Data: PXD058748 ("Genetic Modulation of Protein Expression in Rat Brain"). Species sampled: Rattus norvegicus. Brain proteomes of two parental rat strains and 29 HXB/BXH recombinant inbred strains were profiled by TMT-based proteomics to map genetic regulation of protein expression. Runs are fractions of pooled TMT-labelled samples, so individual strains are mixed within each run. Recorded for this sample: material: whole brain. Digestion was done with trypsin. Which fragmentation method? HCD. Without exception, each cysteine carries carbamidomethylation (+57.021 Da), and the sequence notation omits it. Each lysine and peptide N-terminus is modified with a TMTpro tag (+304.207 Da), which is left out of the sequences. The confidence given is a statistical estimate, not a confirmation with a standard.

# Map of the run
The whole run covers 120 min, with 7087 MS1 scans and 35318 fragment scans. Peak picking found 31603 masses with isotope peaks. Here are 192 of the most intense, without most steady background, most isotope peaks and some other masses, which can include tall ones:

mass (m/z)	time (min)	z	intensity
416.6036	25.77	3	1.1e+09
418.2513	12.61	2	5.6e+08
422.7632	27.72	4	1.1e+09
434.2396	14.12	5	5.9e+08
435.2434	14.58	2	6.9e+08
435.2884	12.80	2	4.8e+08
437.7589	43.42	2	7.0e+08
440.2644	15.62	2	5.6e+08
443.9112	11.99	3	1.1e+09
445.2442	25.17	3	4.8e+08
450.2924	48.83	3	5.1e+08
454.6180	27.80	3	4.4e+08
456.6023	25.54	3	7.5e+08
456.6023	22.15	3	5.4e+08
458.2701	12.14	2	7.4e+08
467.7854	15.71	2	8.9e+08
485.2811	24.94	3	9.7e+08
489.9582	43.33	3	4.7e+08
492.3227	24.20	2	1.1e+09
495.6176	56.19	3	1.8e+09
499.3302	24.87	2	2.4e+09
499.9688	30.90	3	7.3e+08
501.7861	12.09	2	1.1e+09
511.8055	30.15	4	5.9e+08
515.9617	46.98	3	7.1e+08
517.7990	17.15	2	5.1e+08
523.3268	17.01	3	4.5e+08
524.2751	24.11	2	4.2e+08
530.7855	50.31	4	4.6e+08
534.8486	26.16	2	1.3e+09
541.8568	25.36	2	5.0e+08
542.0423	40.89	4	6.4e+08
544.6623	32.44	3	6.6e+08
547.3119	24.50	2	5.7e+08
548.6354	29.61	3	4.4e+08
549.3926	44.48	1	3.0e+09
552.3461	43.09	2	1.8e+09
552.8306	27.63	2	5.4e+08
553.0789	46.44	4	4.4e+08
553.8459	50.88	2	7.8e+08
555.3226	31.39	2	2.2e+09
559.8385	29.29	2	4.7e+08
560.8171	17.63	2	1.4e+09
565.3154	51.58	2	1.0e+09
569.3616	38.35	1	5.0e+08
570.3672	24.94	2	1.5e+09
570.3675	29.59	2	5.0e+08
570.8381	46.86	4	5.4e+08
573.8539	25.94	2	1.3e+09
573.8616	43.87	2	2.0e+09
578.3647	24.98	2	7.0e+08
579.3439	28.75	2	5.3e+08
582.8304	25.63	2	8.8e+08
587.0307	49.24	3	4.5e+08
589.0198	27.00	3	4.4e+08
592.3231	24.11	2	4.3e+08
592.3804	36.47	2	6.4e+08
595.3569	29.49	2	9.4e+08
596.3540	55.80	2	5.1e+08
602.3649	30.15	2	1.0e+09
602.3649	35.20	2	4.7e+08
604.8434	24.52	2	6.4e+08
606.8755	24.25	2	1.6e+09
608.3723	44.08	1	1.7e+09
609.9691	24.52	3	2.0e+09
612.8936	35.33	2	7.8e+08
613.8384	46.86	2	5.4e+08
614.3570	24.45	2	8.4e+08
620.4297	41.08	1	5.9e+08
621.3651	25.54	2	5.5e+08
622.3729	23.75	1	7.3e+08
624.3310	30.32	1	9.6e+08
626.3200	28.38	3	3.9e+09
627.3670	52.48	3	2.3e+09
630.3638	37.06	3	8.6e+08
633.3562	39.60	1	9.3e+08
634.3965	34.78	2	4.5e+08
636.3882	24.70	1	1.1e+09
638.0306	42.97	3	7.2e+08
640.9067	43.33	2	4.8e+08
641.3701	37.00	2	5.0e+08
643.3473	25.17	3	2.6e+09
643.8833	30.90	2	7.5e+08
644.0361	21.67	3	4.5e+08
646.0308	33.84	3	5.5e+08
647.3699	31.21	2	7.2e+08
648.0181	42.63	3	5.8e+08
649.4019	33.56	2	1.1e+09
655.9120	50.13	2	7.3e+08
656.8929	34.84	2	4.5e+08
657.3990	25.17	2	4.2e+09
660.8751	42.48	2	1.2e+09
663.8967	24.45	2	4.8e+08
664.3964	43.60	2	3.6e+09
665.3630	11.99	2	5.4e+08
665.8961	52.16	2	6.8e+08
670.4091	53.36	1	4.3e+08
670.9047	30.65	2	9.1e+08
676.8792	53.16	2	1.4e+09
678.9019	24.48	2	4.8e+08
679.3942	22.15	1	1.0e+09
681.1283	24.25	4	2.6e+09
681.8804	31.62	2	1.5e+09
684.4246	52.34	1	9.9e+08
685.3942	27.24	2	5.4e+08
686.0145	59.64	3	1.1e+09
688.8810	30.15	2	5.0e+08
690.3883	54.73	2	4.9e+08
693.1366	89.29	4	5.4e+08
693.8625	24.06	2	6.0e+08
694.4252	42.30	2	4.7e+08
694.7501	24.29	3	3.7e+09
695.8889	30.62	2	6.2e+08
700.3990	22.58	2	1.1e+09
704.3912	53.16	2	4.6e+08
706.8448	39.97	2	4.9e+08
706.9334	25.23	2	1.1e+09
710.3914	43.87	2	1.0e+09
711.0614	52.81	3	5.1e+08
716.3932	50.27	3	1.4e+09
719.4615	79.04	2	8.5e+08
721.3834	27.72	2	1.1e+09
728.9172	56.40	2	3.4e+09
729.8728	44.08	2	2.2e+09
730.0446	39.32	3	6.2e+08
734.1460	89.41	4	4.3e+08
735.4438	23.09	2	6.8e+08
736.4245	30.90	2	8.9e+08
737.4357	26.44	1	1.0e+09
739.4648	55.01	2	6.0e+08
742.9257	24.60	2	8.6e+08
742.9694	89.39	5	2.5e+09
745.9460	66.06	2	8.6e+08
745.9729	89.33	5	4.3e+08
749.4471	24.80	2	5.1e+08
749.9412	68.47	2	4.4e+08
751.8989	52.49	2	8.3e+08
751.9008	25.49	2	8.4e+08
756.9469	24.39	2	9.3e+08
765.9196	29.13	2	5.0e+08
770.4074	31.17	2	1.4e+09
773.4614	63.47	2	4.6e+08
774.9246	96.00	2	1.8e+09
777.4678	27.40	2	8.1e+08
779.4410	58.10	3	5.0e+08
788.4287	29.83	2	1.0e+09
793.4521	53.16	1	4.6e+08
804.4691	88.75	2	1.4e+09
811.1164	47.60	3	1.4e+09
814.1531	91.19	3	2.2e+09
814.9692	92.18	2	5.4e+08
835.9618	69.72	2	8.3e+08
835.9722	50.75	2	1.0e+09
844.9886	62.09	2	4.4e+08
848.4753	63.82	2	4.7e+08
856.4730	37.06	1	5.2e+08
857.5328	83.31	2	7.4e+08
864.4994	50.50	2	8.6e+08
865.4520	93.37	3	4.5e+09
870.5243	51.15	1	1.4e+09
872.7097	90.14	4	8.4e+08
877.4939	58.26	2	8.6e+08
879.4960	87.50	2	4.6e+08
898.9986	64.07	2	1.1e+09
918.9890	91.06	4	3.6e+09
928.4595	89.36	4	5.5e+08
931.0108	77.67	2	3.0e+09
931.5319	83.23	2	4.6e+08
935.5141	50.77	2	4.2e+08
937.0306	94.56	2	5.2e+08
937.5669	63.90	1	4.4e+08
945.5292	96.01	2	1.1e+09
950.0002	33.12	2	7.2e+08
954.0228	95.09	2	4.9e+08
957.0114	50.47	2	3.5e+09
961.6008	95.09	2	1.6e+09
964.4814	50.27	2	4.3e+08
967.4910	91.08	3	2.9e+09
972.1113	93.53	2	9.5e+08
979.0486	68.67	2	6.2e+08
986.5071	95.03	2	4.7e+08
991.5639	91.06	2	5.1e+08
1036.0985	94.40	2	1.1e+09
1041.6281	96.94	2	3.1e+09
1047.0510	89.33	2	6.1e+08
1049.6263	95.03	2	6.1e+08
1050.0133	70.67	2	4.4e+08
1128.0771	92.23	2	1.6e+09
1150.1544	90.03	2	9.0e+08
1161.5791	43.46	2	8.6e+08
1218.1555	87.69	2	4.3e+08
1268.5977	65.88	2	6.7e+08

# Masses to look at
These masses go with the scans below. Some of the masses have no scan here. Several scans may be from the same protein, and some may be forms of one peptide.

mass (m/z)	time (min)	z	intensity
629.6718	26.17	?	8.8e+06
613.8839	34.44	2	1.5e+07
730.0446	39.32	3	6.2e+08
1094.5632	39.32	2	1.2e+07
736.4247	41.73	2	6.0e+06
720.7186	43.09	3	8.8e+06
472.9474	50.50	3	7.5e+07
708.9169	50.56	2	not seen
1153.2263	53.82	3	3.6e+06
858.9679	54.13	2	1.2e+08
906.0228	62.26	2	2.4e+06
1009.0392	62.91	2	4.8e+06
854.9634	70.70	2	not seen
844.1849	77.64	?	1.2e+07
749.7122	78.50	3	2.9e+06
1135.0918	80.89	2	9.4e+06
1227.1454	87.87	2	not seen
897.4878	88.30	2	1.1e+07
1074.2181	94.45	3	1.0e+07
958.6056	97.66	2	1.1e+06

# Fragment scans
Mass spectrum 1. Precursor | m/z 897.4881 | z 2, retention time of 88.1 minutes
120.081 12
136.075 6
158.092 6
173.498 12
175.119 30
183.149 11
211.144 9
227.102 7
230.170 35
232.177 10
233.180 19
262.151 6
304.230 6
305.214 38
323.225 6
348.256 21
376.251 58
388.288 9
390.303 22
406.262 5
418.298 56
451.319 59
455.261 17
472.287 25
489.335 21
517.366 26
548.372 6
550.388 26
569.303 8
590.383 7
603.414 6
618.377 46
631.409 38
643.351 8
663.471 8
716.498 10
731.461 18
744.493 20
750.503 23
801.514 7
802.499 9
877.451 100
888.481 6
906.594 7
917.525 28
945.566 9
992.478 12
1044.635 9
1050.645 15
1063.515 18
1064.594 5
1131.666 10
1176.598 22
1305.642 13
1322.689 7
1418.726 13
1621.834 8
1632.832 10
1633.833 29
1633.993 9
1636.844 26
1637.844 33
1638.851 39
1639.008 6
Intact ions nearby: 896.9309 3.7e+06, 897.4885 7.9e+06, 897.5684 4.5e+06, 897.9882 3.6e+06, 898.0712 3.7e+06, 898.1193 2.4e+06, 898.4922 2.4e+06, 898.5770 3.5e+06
Call: ALEIADFSGNPLSR
Reliability: 0.99
Other possibilities: none
From: Scribble planar cell polarity protein (Scrib, A0ABK0LKA1)
Peak identities:
m/z 877.45: y8
m/z 376.25: b1
m/z 618.38: b3
m/z 305.21: whole tag
m/z 175.12: y1
m/z 917.53: b6
m/z 472.29: y4
m/z 1176.60: y11
m/z 348.26: a1
m/z 489.34: b2
m/z 731.46: b4
m/z 1063.52: y10
m/z 455.26: y4-NH3
m/z 1418.73: y13
m/z 1305.64: y12
m/z 120.08: immonium F
m/z 992.48: y9
m/z 183.15: internal PL-CO
m/z 802.50: b5
m/z 211.14: internal PL
m/z 643.35: y6
m/z 569.30: y5-NH3
m/z 590.38: a3
m/z 1322.69: b10
m/z 262.15: y2
m/z 158.09: y1-NH3
m/z 888.48: prec-H2O²⁺
m/z 1064.59: b7

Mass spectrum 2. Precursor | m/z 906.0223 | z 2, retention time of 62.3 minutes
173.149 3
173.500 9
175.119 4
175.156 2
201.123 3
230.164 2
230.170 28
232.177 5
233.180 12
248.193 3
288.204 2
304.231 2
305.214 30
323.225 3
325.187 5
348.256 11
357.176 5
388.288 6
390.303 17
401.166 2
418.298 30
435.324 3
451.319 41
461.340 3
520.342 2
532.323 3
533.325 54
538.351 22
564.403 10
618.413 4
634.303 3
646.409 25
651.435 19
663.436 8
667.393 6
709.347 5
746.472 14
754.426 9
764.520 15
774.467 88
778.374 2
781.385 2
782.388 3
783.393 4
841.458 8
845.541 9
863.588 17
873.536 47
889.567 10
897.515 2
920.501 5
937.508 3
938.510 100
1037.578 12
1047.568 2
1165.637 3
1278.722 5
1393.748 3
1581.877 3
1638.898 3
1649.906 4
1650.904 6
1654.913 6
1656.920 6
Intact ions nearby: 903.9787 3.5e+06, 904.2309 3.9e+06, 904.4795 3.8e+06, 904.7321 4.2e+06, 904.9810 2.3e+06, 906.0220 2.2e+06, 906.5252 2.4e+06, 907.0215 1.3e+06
Call: IDLQVPSSESK
Reliability: 0.99
Other possibilities: none
From: RNA polymerase-associated protein RTF1 homolog (Rtf1, A0A8I6AGX2)
Peak identities:
m/z 938.51: y6
m/z 774.47: b4
m/z 533.33: b2
m/z 873.54: b5
m/z 451.32: y1
m/z 305.21: whole tag
m/z 418.30: b1
m/z 646.41: b3
m/z 538.35: y2
m/z 390.30: a1
m/z 746.47: a4
m/z 1037.58: y7
m/z 754.43: y4
m/z 845.54: a5
m/z 841.46: y5
m/z 667.39: y3
m/z 357.18: internal DLQ
m/z 920.50: y6-H2O
m/z 325.19: internal QVP
m/z 1278.72: y9
m/z 618.41: a3
m/z 1393.75: y10
m/z 1165.64: y8
m/z 897.52: prec-NH3²⁺
m/z 401.17: internal PSSE
m/z 520.34: y2-H2O

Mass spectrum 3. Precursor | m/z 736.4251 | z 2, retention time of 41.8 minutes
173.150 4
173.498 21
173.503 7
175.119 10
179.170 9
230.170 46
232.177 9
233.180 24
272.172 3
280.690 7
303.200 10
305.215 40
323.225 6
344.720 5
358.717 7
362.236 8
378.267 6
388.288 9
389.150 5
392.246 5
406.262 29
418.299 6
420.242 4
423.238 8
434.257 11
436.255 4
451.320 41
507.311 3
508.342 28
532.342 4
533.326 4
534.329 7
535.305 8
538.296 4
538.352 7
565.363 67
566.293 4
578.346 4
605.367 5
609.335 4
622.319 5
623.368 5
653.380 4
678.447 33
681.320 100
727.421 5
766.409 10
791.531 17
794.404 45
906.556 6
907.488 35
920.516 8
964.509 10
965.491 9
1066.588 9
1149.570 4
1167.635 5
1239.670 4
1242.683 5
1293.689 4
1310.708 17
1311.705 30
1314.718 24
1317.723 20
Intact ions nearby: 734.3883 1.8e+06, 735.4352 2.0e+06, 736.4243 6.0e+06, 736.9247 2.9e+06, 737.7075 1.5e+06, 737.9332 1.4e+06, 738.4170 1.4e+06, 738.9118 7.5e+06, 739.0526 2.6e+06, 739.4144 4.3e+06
Call: TCDIIGGK
Reliability: 0.99
Other possibilities: none
From: Integrin beta (Itgb8, A0ABK0L719)
Peak identities:
m/z 681.32: b3
m/z 565.36: y3
m/z 794.40: b4
m/z 451.32: y1
m/z 305.22: whole tag
m/z 907.49: b5
m/z 678.45: y4
m/z 406.26: b1
m/z 508.34: y2
m/z 791.53: y5
m/z 766.41: a4
m/z 964.51: b6
m/z 1066.59: y7
m/z 378.27: a1
m/z 906.56: y6
m/z 389.15: internal CDI
m/z 727.42: prec-H2O²⁺
m/z 538.30: a2
m/z 566.29: b2

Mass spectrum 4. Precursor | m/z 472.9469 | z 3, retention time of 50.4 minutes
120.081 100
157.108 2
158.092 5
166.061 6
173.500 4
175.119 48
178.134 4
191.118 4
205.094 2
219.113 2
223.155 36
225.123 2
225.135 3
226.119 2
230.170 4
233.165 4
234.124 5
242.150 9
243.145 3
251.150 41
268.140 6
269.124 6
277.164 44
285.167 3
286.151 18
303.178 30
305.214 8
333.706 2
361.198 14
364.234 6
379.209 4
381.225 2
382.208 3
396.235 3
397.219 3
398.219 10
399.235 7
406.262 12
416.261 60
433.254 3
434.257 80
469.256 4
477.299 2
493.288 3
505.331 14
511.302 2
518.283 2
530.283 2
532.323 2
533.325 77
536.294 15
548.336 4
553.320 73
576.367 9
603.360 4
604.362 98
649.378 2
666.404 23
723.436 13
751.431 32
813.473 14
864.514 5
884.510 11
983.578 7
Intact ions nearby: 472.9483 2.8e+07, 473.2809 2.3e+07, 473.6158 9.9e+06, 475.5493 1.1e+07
Call: EVAFIHIQR
Reliability: 0.99
Other possibilities: none
From: Apical junction component 1 homolog (Ajm1, D3ZTF0)
Peak identities:
m/z 120.08: immonium F
m/z 604.36: b3
m/z 434.26: b1
m/z 533.33: b2
m/z 553.32: y4
m/z 416.26: y3
m/z 175.12: y1
m/z 277.16: y4²⁺
m/z 251.15: internal IH
m/z 223.16: internal IH-CO
m/z 751.43: b4
m/z 303.18: y2
m/z 666.40: y5
m/z 286.15: y2-NH3
m/z 536.29: y4-NH3
m/z 505.33: a2
m/z 813.47: y6
m/z 723.44: a4
m/z 406.26: a1
m/z 884.51: y7
m/z 398.22: internal FIH
m/z 576.37: a3
m/z 242.15: internal IQ
m/z 305.21: whole tag
m/z 983.58: y8
m/z 399.24: y3-NH3
m/z 364.23: internal IHI
m/z 864.51: b5
m/z 158.09: y1-NH3
m/z 469.26: internal AFIH
m/z 379.21: internal HIQ
m/z 191.12: internal AF-CO
m/z 285.17: y2-H2O
m/z 649.38: y5-NH3
m/z 333.71: y5²⁺
m/z 157.11: y1-H2O
m/z 511.30: internal FIHI
m/z 219.11: internal AF

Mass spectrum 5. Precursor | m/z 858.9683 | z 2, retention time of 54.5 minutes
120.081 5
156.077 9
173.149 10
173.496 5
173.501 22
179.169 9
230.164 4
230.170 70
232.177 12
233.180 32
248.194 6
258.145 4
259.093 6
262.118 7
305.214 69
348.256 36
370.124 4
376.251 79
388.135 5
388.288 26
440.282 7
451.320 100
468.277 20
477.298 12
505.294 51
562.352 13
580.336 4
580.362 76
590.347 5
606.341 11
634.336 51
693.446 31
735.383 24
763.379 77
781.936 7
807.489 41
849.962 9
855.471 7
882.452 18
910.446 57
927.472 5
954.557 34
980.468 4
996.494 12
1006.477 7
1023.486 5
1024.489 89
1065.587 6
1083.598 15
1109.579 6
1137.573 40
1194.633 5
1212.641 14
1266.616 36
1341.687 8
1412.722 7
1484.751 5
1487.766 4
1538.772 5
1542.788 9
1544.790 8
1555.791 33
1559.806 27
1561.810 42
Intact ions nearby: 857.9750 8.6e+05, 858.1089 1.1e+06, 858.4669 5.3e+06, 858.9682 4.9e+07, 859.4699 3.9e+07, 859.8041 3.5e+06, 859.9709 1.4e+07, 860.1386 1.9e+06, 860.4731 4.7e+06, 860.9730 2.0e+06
Call: AEEEFNIEK
Reliability: 0.99
Other possibilities: none
From: V-type proton ATPase subunit E 1 (Atp6v1e1, Q6PCU2)
Peak identities:
m/z 451.32: y1
m/z 1024.49: b6
m/z 376.25: b1
m/z 763.38: b4
m/z 580.36: y2
m/z 305.21: whole tag
m/z 910.45: b5
m/z 505.29: b2
m/z 634.34: b3
m/z 807.49: y4
m/z 1137.57: b7
m/z 1266.62: b8
m/z 348.26: a1
m/z 954.56: y5
m/z 693.45: y3
m/z 735.38: a4
m/z 882.45: a5
m/z 1083.60: y6
m/z 1212.64: y7
m/z 562.35: y2-H2O
m/z 477.30: a2
m/z 996.49: a6
m/z 606.34: a3
m/z 849.96: prec-H2O²⁺
m/z 1341.69: y8
m/z 262.12: internal FN
m/z 1006.48: b6-H2O
m/z 1109.58: a7
m/z 1065.59: y6-H2O
m/z 259.09: internal EE
m/z 1194.63: y7-H2O
m/z 120.08: immonium F
m/z 388.14: internal EEE
m/z 370.12: internal EEE-H2O

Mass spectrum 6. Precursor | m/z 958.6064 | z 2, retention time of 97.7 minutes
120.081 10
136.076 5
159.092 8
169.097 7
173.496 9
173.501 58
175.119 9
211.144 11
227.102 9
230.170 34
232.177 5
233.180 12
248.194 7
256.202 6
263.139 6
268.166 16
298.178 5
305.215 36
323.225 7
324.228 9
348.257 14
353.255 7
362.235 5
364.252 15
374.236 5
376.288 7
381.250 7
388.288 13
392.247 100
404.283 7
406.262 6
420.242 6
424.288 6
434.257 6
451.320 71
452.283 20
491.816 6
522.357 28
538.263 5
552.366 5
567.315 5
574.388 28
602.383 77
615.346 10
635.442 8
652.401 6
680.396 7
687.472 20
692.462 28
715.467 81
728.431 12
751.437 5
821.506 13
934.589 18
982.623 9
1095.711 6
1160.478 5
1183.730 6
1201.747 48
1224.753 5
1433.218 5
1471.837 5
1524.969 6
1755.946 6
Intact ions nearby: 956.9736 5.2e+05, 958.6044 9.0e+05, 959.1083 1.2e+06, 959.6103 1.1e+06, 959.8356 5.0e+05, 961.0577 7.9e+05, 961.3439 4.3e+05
Call: SPLLPAVLEGLAK
Reliability: 0.99
Other possibilities: none
From: Nucleolar complex protein 3 homolog (Noc3l, D4AB23)
Peak identities:
m/z 392.25: b1
m/z 715.47: b4
m/z 602.38: b3
m/z 451.32: y1
m/z 1201.75: y9
m/z 305.22: whole tag
m/z 574.39: a3
m/z 522.36: y2
m/z 692.46: y4
m/z 687.47: a4
m/z 934.59: y6
m/z 268.17: internal PAV
m/z 364.25: a1
m/z 821.51: y5
m/z 211.14: internal PL
m/z 324.23: internal PLL
m/z 982.62: b7
m/z 635.44: y3
m/z 381.25: internal LPAV
m/z 169.10: internal PA
m/z 1183.73: y9-H2O
m/z 1095.71: b8
m/z 1524.97: y12
m/z 567.32: internal PAVLEG
m/z 1224.75: b9

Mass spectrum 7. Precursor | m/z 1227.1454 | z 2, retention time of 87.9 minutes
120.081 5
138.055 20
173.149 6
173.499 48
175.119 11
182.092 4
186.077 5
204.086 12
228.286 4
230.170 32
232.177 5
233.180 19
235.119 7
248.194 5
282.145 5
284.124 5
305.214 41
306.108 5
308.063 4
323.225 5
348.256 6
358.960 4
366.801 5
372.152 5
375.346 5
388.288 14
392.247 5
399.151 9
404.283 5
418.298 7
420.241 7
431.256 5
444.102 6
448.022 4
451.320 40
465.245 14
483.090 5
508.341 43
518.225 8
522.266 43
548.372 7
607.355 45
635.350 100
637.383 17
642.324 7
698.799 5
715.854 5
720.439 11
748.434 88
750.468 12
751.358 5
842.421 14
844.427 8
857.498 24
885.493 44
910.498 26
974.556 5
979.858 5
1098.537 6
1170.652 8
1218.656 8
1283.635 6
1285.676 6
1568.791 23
Call: CGIIHPGEDFLCLEGK
Reliability: 0.60
Other possibilities: CGILHPGEDFLCLEGK, probability 0.40
Leucine and isoleucine cannot be told apart here.
From: Plasma membrane calcium-transporting ATPase 2 (Atp2b2, P11506) (or a close relative)
Peak identities (top candidate):
m/z 635.35: b3
m/z 748.43: b4
m/z 607.36: a3
m/z 885.49: b5
m/z 522.27: b2
m/z 508.34: y2
m/z 305.21: whole tag
m/z 451.32: y1
m/z 910.50: y5
m/z 857.50: a5
m/z 1568.79: y11
m/z 637.38: y3
m/z 465.25: b1
m/z 750.47: y4
m/z 720.44: a4
m/z 399.15: internal PGED
m/z 1170.65: y7
m/z 844.43: y12-H2O²⁺
m/z 642.32: b9²⁺
m/z 235.12: internal HP
m/z 1283.64: b9
m/z 1285.68: y8
m/z 284.12: internal PGE
m/z 120.08: immonium F
m/z 715.85: b10²⁺

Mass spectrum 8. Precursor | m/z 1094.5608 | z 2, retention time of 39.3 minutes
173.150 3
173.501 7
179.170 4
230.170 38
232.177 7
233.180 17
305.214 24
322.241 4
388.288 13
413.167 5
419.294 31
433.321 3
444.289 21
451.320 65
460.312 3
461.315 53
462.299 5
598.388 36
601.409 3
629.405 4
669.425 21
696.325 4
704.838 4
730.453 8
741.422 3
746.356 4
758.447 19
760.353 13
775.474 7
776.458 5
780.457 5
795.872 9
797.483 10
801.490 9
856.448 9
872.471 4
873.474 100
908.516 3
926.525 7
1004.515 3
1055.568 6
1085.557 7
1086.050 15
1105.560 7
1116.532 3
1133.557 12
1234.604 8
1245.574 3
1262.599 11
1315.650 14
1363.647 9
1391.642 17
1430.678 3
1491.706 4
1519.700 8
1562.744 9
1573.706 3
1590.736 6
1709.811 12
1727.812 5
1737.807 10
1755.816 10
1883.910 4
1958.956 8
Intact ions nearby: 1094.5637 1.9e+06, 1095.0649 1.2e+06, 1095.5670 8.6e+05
Call: RPAEDMEEEQAFK
Reliability: 0.99
Other possibilities: none
From: Heterogeneous nuclear ribonucleoprotein K (Hnrnpk, P61980)
Peak identities:
m/z 873.47: b5
m/z 451.32: y1
m/z 461.32: b1
m/z 598.39: y2
m/z 305.21: whole tag
m/z 669.43: y3
m/z 758.45: b4
m/z 1391.64: b9
m/z 1086.05: prec-NH3²⁺
m/z 1315.65: y8
m/z 760.35: b10²⁺
m/z 1133.56: b7
m/z 1709.81: y12-H2O
m/z 1262.60: b8
m/z 1737.81: b12
m/z 797.48: y4
m/z 1562.74: a11
m/z 1363.65: a9
m/z 795.87: b11²⁺
m/z 856.45: b5-NH3
m/z 1234.60: a8
m/z 730.45: a4
m/z 1519.70: b10
m/z 1105.56: a7
m/z 1085.56: prec-H2O²⁺
m/z 926.53: y5
m/z 1055.57: y6
m/z 1590.74: b11
m/z 1727.81: y12
m/z 780.46: y4-NH3
m/z 413.17: internal PAED
m/z 1491.71: a10
m/z 696.33: b9²⁺
m/z 629.41: b3
m/z 1245.57: b8-NH3
m/z 1004.52: b6
m/z 601.41: a3
m/z 741.42: b4-NH3
m/z 1573.71: b11-NH3
m/z 1430.68: y9
m/z 1116.53: b7-NH3
m/z 433.32: a1
m/z 908.52: y5-H2O

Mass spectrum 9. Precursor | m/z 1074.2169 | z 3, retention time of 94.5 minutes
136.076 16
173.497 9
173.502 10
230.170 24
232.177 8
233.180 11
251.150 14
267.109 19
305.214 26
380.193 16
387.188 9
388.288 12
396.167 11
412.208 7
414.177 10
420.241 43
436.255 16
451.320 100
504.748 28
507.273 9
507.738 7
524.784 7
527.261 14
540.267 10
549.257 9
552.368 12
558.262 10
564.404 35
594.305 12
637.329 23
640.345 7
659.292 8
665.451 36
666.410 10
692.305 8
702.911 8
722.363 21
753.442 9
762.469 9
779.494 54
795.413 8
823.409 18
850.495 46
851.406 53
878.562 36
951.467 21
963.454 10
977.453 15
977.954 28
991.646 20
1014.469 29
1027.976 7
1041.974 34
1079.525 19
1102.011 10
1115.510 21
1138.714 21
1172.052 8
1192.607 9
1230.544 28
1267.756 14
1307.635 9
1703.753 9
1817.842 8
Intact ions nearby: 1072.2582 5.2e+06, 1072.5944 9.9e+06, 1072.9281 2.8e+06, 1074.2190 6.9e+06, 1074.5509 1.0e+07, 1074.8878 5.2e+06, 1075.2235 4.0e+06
Call: DSSQEYTDSTGIDLHEFLVNTLK
Reliability: 0.99
Other possibilities: none
From: R3H domain containing 2 (R3hdm2, A0A0G2K4E8)
Peak identities:
m/z 451.32: y1
m/z 779.49: y4
m/z 851.41: b5
m/z 420.24: b1
m/z 878.56: y5
m/z 665.45: y3
m/z 564.40: y2
m/z 1041.97: b16²⁺
m/z 1014.47: b6
m/z 977.95: b15²⁺ iso1
m/z 1230.54: b8
m/z 305.21: whole tag
m/z 722.36: b4
m/z 1115.51: b7
m/z 1138.71: y7
m/z 991.65: y6
m/z 267.11: internal HE
m/z 823.41: a5
m/z 136.08: immonium Y
m/z 380.19: internal LHE
m/z 977.45: b15²⁺
m/z 1267.76: y8
m/z 251.15: internal LH
m/z 527.26: internal LHEF
m/z 594.31: b3
m/z 396.17: internal HEF-H2O
m/z 414.18: internal HEF
m/z 507.27: b2
m/z 1703.75: b13
m/z 387.19: internal TGID
m/z 762.47: y4-NH3
m/z 702.91: y9²⁺
m/z 1172.05: b18²⁺

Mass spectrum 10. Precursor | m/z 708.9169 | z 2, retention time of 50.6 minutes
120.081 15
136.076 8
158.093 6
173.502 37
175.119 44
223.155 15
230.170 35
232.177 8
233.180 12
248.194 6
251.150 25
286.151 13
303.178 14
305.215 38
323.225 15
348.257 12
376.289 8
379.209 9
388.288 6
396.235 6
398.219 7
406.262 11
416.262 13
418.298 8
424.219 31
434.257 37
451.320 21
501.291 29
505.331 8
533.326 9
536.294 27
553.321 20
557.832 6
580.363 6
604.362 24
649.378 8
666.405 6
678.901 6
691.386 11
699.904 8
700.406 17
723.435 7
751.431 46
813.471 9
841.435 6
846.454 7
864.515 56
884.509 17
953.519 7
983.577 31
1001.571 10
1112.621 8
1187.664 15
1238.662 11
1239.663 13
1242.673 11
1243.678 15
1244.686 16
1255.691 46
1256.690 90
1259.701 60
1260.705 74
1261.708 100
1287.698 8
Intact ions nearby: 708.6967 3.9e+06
Same neutral mass as scan 4, in a different charge state and at about the same time. Shared peaks include that scan's y1, y2, y3, y4, y5, y6, y7 and y8.
Call: EVAFIHIQR
Reliability: 0.99
Other possibilities: none
From: Apical junction component 1 homolog (Ajm1, D3ZTF0)
Peak identities:
m/z 864.52: b5
m/z 751.43: b4
m/z 175.12: y1
m/z 305.22: whole tag
m/z 434.26: b1
m/z 983.58: y8
m/z 501.29: b6²⁺
m/z 536.29: y4-NH3
m/z 604.36: b3
m/z 553.32: y4
m/z 700.41: prec-NH3²⁺
m/z 884.51: y7
m/z 120.08: immonium F
m/z 303.18: y2
m/z 416.26: y3
m/z 286.15: y2-NH3
m/z 406.26: a1
m/z 1001.57: b6
m/z 813.47: y6
m/z 379.21: internal HIQ
m/z 533.33: b2
m/z 505.33: a2
m/z 649.38: y5-NH3
m/z 398.22: internal FIH
m/z 723.44: a4
m/z 666.41: y5
m/z 158.09: y1-NH3
m/z 557.83: b7²⁺

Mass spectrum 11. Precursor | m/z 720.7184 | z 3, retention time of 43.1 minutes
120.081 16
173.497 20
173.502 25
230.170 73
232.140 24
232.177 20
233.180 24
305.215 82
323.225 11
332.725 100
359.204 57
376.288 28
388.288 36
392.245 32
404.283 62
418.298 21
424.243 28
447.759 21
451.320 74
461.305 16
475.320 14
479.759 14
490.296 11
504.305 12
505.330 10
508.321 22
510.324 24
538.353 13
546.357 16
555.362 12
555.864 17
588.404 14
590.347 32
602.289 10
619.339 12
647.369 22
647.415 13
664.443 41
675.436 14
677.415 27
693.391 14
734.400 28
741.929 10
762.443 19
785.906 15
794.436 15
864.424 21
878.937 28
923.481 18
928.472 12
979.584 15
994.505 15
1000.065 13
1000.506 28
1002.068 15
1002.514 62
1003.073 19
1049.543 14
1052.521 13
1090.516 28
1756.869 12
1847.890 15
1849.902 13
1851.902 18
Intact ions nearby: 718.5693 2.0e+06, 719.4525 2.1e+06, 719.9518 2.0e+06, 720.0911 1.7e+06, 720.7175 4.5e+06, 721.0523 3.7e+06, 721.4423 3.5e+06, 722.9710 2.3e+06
Call: VGEGFEEETVDGRK
Reliability: 0.99
Other possibilities: none
From: Cellular retinoic acid-binding protein 1 (Crabp1, P62966)
Peak identities:
m/z 332.73: y3²⁺
m/z 305.22: whole tag
m/z 451.32: y1
m/z 404.28: b1
m/z 664.44: y3
m/z 590.35: b3
m/z 376.29: a1
m/z 878.94: y13²⁺
m/z 647.37: b4
m/z 762.44: y4-NH3
m/z 923.48: b6
m/z 120.08: immonium F
m/z 461.31: b2
m/z 794.44: b5
m/z 785.91: y11²⁺
m/z 979.58: y6
m/z 647.42: y3-NH3
m/z 1052.52: b7
m/z 1756.87: y13
m/z 619.34: y8²⁺
m/z 490.30: y6²⁺

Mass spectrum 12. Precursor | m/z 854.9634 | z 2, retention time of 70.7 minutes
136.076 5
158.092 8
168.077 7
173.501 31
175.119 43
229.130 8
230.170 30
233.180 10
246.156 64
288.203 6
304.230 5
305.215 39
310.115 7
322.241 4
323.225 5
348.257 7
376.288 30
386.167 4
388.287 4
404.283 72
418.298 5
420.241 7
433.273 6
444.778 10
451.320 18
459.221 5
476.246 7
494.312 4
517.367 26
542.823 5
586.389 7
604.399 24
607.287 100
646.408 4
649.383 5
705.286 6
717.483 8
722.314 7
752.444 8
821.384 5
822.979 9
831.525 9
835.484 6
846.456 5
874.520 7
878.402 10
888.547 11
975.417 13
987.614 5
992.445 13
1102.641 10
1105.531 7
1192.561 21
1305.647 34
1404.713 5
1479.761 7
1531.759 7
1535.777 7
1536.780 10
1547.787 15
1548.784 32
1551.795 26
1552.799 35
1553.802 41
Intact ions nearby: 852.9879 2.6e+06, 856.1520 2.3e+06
Call: VLSINGVDMTEAR
Reliability: 0.99
Other possibilities: none
From: Scribble planar cell polarity protein (Scrib, A0ABK0LKA1)
Peak identities:
m/z 607.29: y5
m/z 404.28: b1
m/z 246.16: y2
m/z 175.12: y1
m/z 305.22: whole tag
m/z 1305.65: y12
m/z 376.29: a1
m/z 517.37: b2
m/z 604.40: b3
m/z 1192.56: y11
m/z 975.42: y9-NH3
m/z 992.45: y9
m/z 888.55: b6
m/z 1102.64: b8
m/z 878.40: y8
m/z 831.53: b5
m/z 158.09: y1-NH3
m/z 717.48: b4
m/z 229.13: y2-NH3
m/z 476.25: y4
m/z 586.39: b3-H2O
m/z 1105.53: y10
m/z 722.31: y6
m/z 705.29: y6-NH3
m/z 987.61: b7
m/z 821.38: y7
m/z 846.46: prec-NH3²⁺
m/z 459.22: y4-NH3
m/z 386.17: internal NGVD

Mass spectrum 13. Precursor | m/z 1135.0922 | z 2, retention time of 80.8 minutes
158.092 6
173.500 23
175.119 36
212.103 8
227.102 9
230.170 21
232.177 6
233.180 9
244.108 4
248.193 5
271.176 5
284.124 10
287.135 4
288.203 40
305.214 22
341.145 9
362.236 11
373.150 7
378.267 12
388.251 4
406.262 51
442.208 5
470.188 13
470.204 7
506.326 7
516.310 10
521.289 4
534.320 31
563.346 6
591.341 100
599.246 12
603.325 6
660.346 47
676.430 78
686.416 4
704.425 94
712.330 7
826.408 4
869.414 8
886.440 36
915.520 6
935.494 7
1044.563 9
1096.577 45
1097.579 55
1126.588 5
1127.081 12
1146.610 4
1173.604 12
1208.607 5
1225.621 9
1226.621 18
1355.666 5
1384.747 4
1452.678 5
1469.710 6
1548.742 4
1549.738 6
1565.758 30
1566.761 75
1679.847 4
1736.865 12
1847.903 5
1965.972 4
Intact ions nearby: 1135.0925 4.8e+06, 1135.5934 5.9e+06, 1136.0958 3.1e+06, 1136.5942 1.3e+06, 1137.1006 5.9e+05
Call: TQGLPNEEPLPEGWEIR
Reliability: 0.99
Other possibilities: none
From: NEDD4-like E3 ubiquitin-protein ligase WWP1 (Wwp1, F7FIK1)
Peak identities:
m/z 591.34: b3
m/z 704.43: b4
m/z 676.43: a4
m/z 1097.58: y9 iso1
m/z 406.26: b1
m/z 660.35: y5
m/z 1096.58: y9
m/z 288.20: y2
m/z 886.44: y7
m/z 175.12: y1
m/z 534.32: b2
m/z 1565.76: y13
m/z 305.21: whole tag
m/z 470.19: internal PNEE
m/z 599.25: internal PEGWE
m/z 1173.60: b8
m/z 1127.08: prec-NH3²⁺ iso1
m/z 378.27: a1
m/z 284.12: internal PEG
m/z 516.31: b2-H2O
m/z 227.10: internal EP
m/z 1225.62: y10
m/z 341.15: internal PNE
m/z 1044.56: b7
m/z 212.10: internal PN
m/z 869.41: y7-NH3
m/z 373.15: internal EGW
m/z 712.33: internal PEGWEI
m/z 470.20: internal PEGW
m/z 506.33: a2
m/z 158.09: y1-NH3
m/z 1549.74: y13-NH3 iso1
m/z 915.52: b6
m/z 563.35: a3
m/z 603.33: y4
m/z 1126.59: prec-NH3²⁺
m/z 271.18: y2-NH3
m/z 686.42: b4-H2O
m/z 1548.74: y13-NH3
m/z 244.11: internal GW

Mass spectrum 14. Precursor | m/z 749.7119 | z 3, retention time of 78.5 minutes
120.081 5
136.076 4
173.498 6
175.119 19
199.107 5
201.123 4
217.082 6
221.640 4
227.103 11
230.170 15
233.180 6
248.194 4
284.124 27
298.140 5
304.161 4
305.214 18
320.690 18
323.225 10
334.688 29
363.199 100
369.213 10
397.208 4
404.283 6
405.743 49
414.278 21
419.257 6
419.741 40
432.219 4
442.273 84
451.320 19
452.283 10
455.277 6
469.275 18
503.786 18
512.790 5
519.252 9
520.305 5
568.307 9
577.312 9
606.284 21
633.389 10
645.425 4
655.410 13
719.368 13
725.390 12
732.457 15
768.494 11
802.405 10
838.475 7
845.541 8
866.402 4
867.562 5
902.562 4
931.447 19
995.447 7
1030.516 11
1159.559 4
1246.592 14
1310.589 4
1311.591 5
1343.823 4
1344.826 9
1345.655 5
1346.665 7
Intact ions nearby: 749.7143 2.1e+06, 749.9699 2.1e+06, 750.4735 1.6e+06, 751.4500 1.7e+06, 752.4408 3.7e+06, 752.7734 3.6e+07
Call: HPEGIVSEVEM[Oxidation]LSSQER
Reliability: 0.99
Other possibilities: none
From: A-kinase anchor protein 12 (Akap12, Q5QD51)
Peak identities:
m/z 363.20: b4²⁺
m/z 442.27: b1
m/z 419.74: b5²⁺
m/z 334.69: b3²⁺
m/z 284.12: internal PEG
m/z 414.28: a1
m/z 606.28: y5
m/z 931.45: y8-CH4SO
m/z 175.12: y1
m/z 305.21: whole tag
m/z 503.79: b7-H2O²⁺
m/z 469.28: b6²⁺
m/z 1246.59: y11-CH4SO
m/z 719.37: y6
m/z 725.39: b4
m/z 1030.52: y9-CH4SO
m/z 227.10: internal PE
m/z 802.41: y7-CH4SO
m/z 568.31: b8-H2O²⁺
m/z 519.25: y4
m/z 577.31: b8²⁺
m/z 838.48: b5
m/z 995.45: y8
m/z 1346.67: y12-CH4SO iso1
m/z 217.08: internal SE
m/z 512.79: b7²⁺
m/z 199.11: internal PE-CO
m/z 1345.66: y12-CH4SO
m/z 1311.59: y11 iso1
m/z 866.40: y7
m/z 1310.59: y11
m/z 1159.56: y10-CH4SO
m/z 397.21: internal PEGI
m/z 304.16: y2
m/z 221.64: b1²⁺
m/z 432.22: y3
m/z 201.12: internal LS

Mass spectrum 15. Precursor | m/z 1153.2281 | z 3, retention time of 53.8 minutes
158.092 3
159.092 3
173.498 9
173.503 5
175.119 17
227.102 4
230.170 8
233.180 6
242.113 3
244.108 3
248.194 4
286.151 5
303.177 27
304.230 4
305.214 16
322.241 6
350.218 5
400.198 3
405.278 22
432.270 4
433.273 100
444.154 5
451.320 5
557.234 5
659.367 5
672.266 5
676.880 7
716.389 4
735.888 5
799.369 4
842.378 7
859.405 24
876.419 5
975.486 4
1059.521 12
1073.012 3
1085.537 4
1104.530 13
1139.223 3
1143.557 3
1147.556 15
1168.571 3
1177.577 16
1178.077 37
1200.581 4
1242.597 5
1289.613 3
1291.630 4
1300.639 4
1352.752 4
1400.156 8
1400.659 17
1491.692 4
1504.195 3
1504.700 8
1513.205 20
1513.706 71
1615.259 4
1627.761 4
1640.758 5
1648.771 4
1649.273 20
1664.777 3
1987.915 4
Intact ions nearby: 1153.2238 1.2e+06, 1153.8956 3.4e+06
Call: QPEGCVEPLRPQSGNTNTESLPSGWEQR
Reliability: 0.99
Other possibilities: none
From: NEDD4-like E3 ubiquitin-protein ligase WWP1 (Wwp1, F7FIK1)
Peak identities:
m/z 433.27: b1
m/z 1178.08: y21²⁺ iso1
m/z 303.18: y2
m/z 859.41: y7
m/z 405.28: a1
m/z 1513.21: y27²⁺
m/z 175.12: y1
m/z 1400.66: y25²⁺ iso1
m/z 1177.58: y21²⁺
m/z 305.21: whole tag
m/z 1147.56: prec-NH3³⁺
m/z 1104.53: b7
m/z 1059.52: y9
m/z 1504.70: y13
m/z 1400.16: y25²⁺
m/z 842.38: y7-NH3
m/z 444.15: internal PEGC
m/z 286.15: y2-NH3
m/z 672.27: internal PEGCVE
m/z 876.42: b5
m/z 659.37: b3
m/z 557.23: internal PSGWE
m/z 735.89: b10²⁺
m/z 1987.92: y18
m/z 227.10: internal PE
m/z 1291.63: y23²⁺
m/z 975.49: b6
m/z 716.39: b4
m/z 1289.61: y11
m/z 158.09: y1-NH3
m/z 244.11: internal GW
m/z 242.11: internal PSG
m/z 1504.20: y27-H2O²⁺
m/z 1168.57: y21-H2O²⁺
m/z 159.09: immonium W

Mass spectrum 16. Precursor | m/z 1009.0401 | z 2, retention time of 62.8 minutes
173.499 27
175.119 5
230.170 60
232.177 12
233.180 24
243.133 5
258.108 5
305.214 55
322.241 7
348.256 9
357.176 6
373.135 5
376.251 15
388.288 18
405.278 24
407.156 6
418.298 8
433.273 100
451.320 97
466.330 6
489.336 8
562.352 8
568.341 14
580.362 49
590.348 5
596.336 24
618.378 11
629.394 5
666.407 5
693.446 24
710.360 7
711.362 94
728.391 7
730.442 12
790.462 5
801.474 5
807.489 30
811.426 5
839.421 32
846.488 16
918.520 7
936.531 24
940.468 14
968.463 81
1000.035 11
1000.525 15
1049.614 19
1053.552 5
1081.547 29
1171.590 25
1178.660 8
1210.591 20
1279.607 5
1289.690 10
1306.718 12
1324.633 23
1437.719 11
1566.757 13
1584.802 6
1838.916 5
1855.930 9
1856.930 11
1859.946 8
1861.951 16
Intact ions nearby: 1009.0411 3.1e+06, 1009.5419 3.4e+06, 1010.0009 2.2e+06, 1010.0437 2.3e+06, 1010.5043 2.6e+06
Call: QYDQEIENLEK
Reliability: 0.99
Other possibilities: none
From: STE20-like serine/threonine-protein kinase (Slk, O08815)
Peak identities:
m/z 433.27: b1
m/z 451.32: y1
m/z 711.36: b3
m/z 968.46: b5
m/z 305.21: whole tag
m/z 580.36: y2
m/z 839.42: b4
m/z 807.49: y4
m/z 1081.55: b6
m/z 596.34: b2
m/z 405.28: a1
m/z 936.53: y5
m/z 693.45: y3
m/z 1324.63: b8
m/z 1210.59: b7
m/z 1049.61: y6
m/z 1000.53: prec-NH3²⁺
m/z 940.47: a5
m/z 568.34: a2
m/z 1566.76: b10
m/z 1306.72: y8
m/z 1000.04: prec-H2O²⁺
m/z 1437.72: b9
m/z 1289.69: y8-NH3
m/z 1178.66: y7
m/z 562.35: y2-H2O
m/z 918.52: y5-H2O
m/z 1584.80: y10
m/z 407.16: internal YDQ
m/z 357.18: internal IEN
m/z 790.46: y4-NH3
m/z 258.11: internal QE
m/z 373.14: internal DQE
m/z 1053.55: a6
m/z 811.43: a4
m/z 243.13: internal EI

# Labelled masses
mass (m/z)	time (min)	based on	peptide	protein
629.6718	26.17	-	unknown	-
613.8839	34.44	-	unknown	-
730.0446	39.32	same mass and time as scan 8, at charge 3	RPAEDMEEEQAFK	Hnrnpk
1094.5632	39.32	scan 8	RPAEDMEEEQAFK	Hnrnpk
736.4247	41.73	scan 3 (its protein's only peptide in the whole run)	TCDIIGGK	Itgb8 (rests on one peptide)
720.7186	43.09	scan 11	VGEGFEEETVDGRK	Crabp1
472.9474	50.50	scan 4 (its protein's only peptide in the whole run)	EVAFIHIQR	Ajm1 (rests on one peptide)
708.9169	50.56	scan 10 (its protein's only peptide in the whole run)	EVAFIHIQR	Ajm1 (rests on one peptide)
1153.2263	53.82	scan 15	QPEGCVEPLRPQSGNTNTESLPSGWEQR	Wwp1
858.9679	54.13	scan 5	AEEEFNIEK	Atp6v1e1
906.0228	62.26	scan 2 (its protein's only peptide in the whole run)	IDLQVPSSESK	Rtf1 (rests on one peptide)
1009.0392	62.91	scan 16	QYDQEIENLEK	Slk
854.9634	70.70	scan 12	VLSINGVDMTEAR	Scrib
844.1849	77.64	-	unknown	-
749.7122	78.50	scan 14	HPEGIVSEVEM[Oxidation]LSSQER	Akap12
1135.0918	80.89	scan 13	TQGLPNEEPLPEGWEIR	Wwp1
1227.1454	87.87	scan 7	CGIIHPGEDFLCLEGK (I or L uncertain)	Atp2b2 (or a close relative)
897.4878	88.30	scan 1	ALEIADFSGNPLSR	Scrib
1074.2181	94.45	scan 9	DSSQEYTDSTGIDLHEFLVNTLK	R3hdm2
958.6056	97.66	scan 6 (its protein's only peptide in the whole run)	SPLLPAVLEGLAK	Noc3l (rests on one peptide)

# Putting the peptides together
- Scans 1 and 12: 2 peptides of Scribble planar cell polarity protein (Scrib, A0ABK0LKA1). These scans cover residues 106-119 and 899-911 of its 1663 residues.
- Scans 13 and 15: 2 peptides of NEDD4-like E3 ubiquitin-protein ligase WWP1 (Wwp1, F7FIK1). These scans cover residues 377-404 and 535-551 of its 968 residues.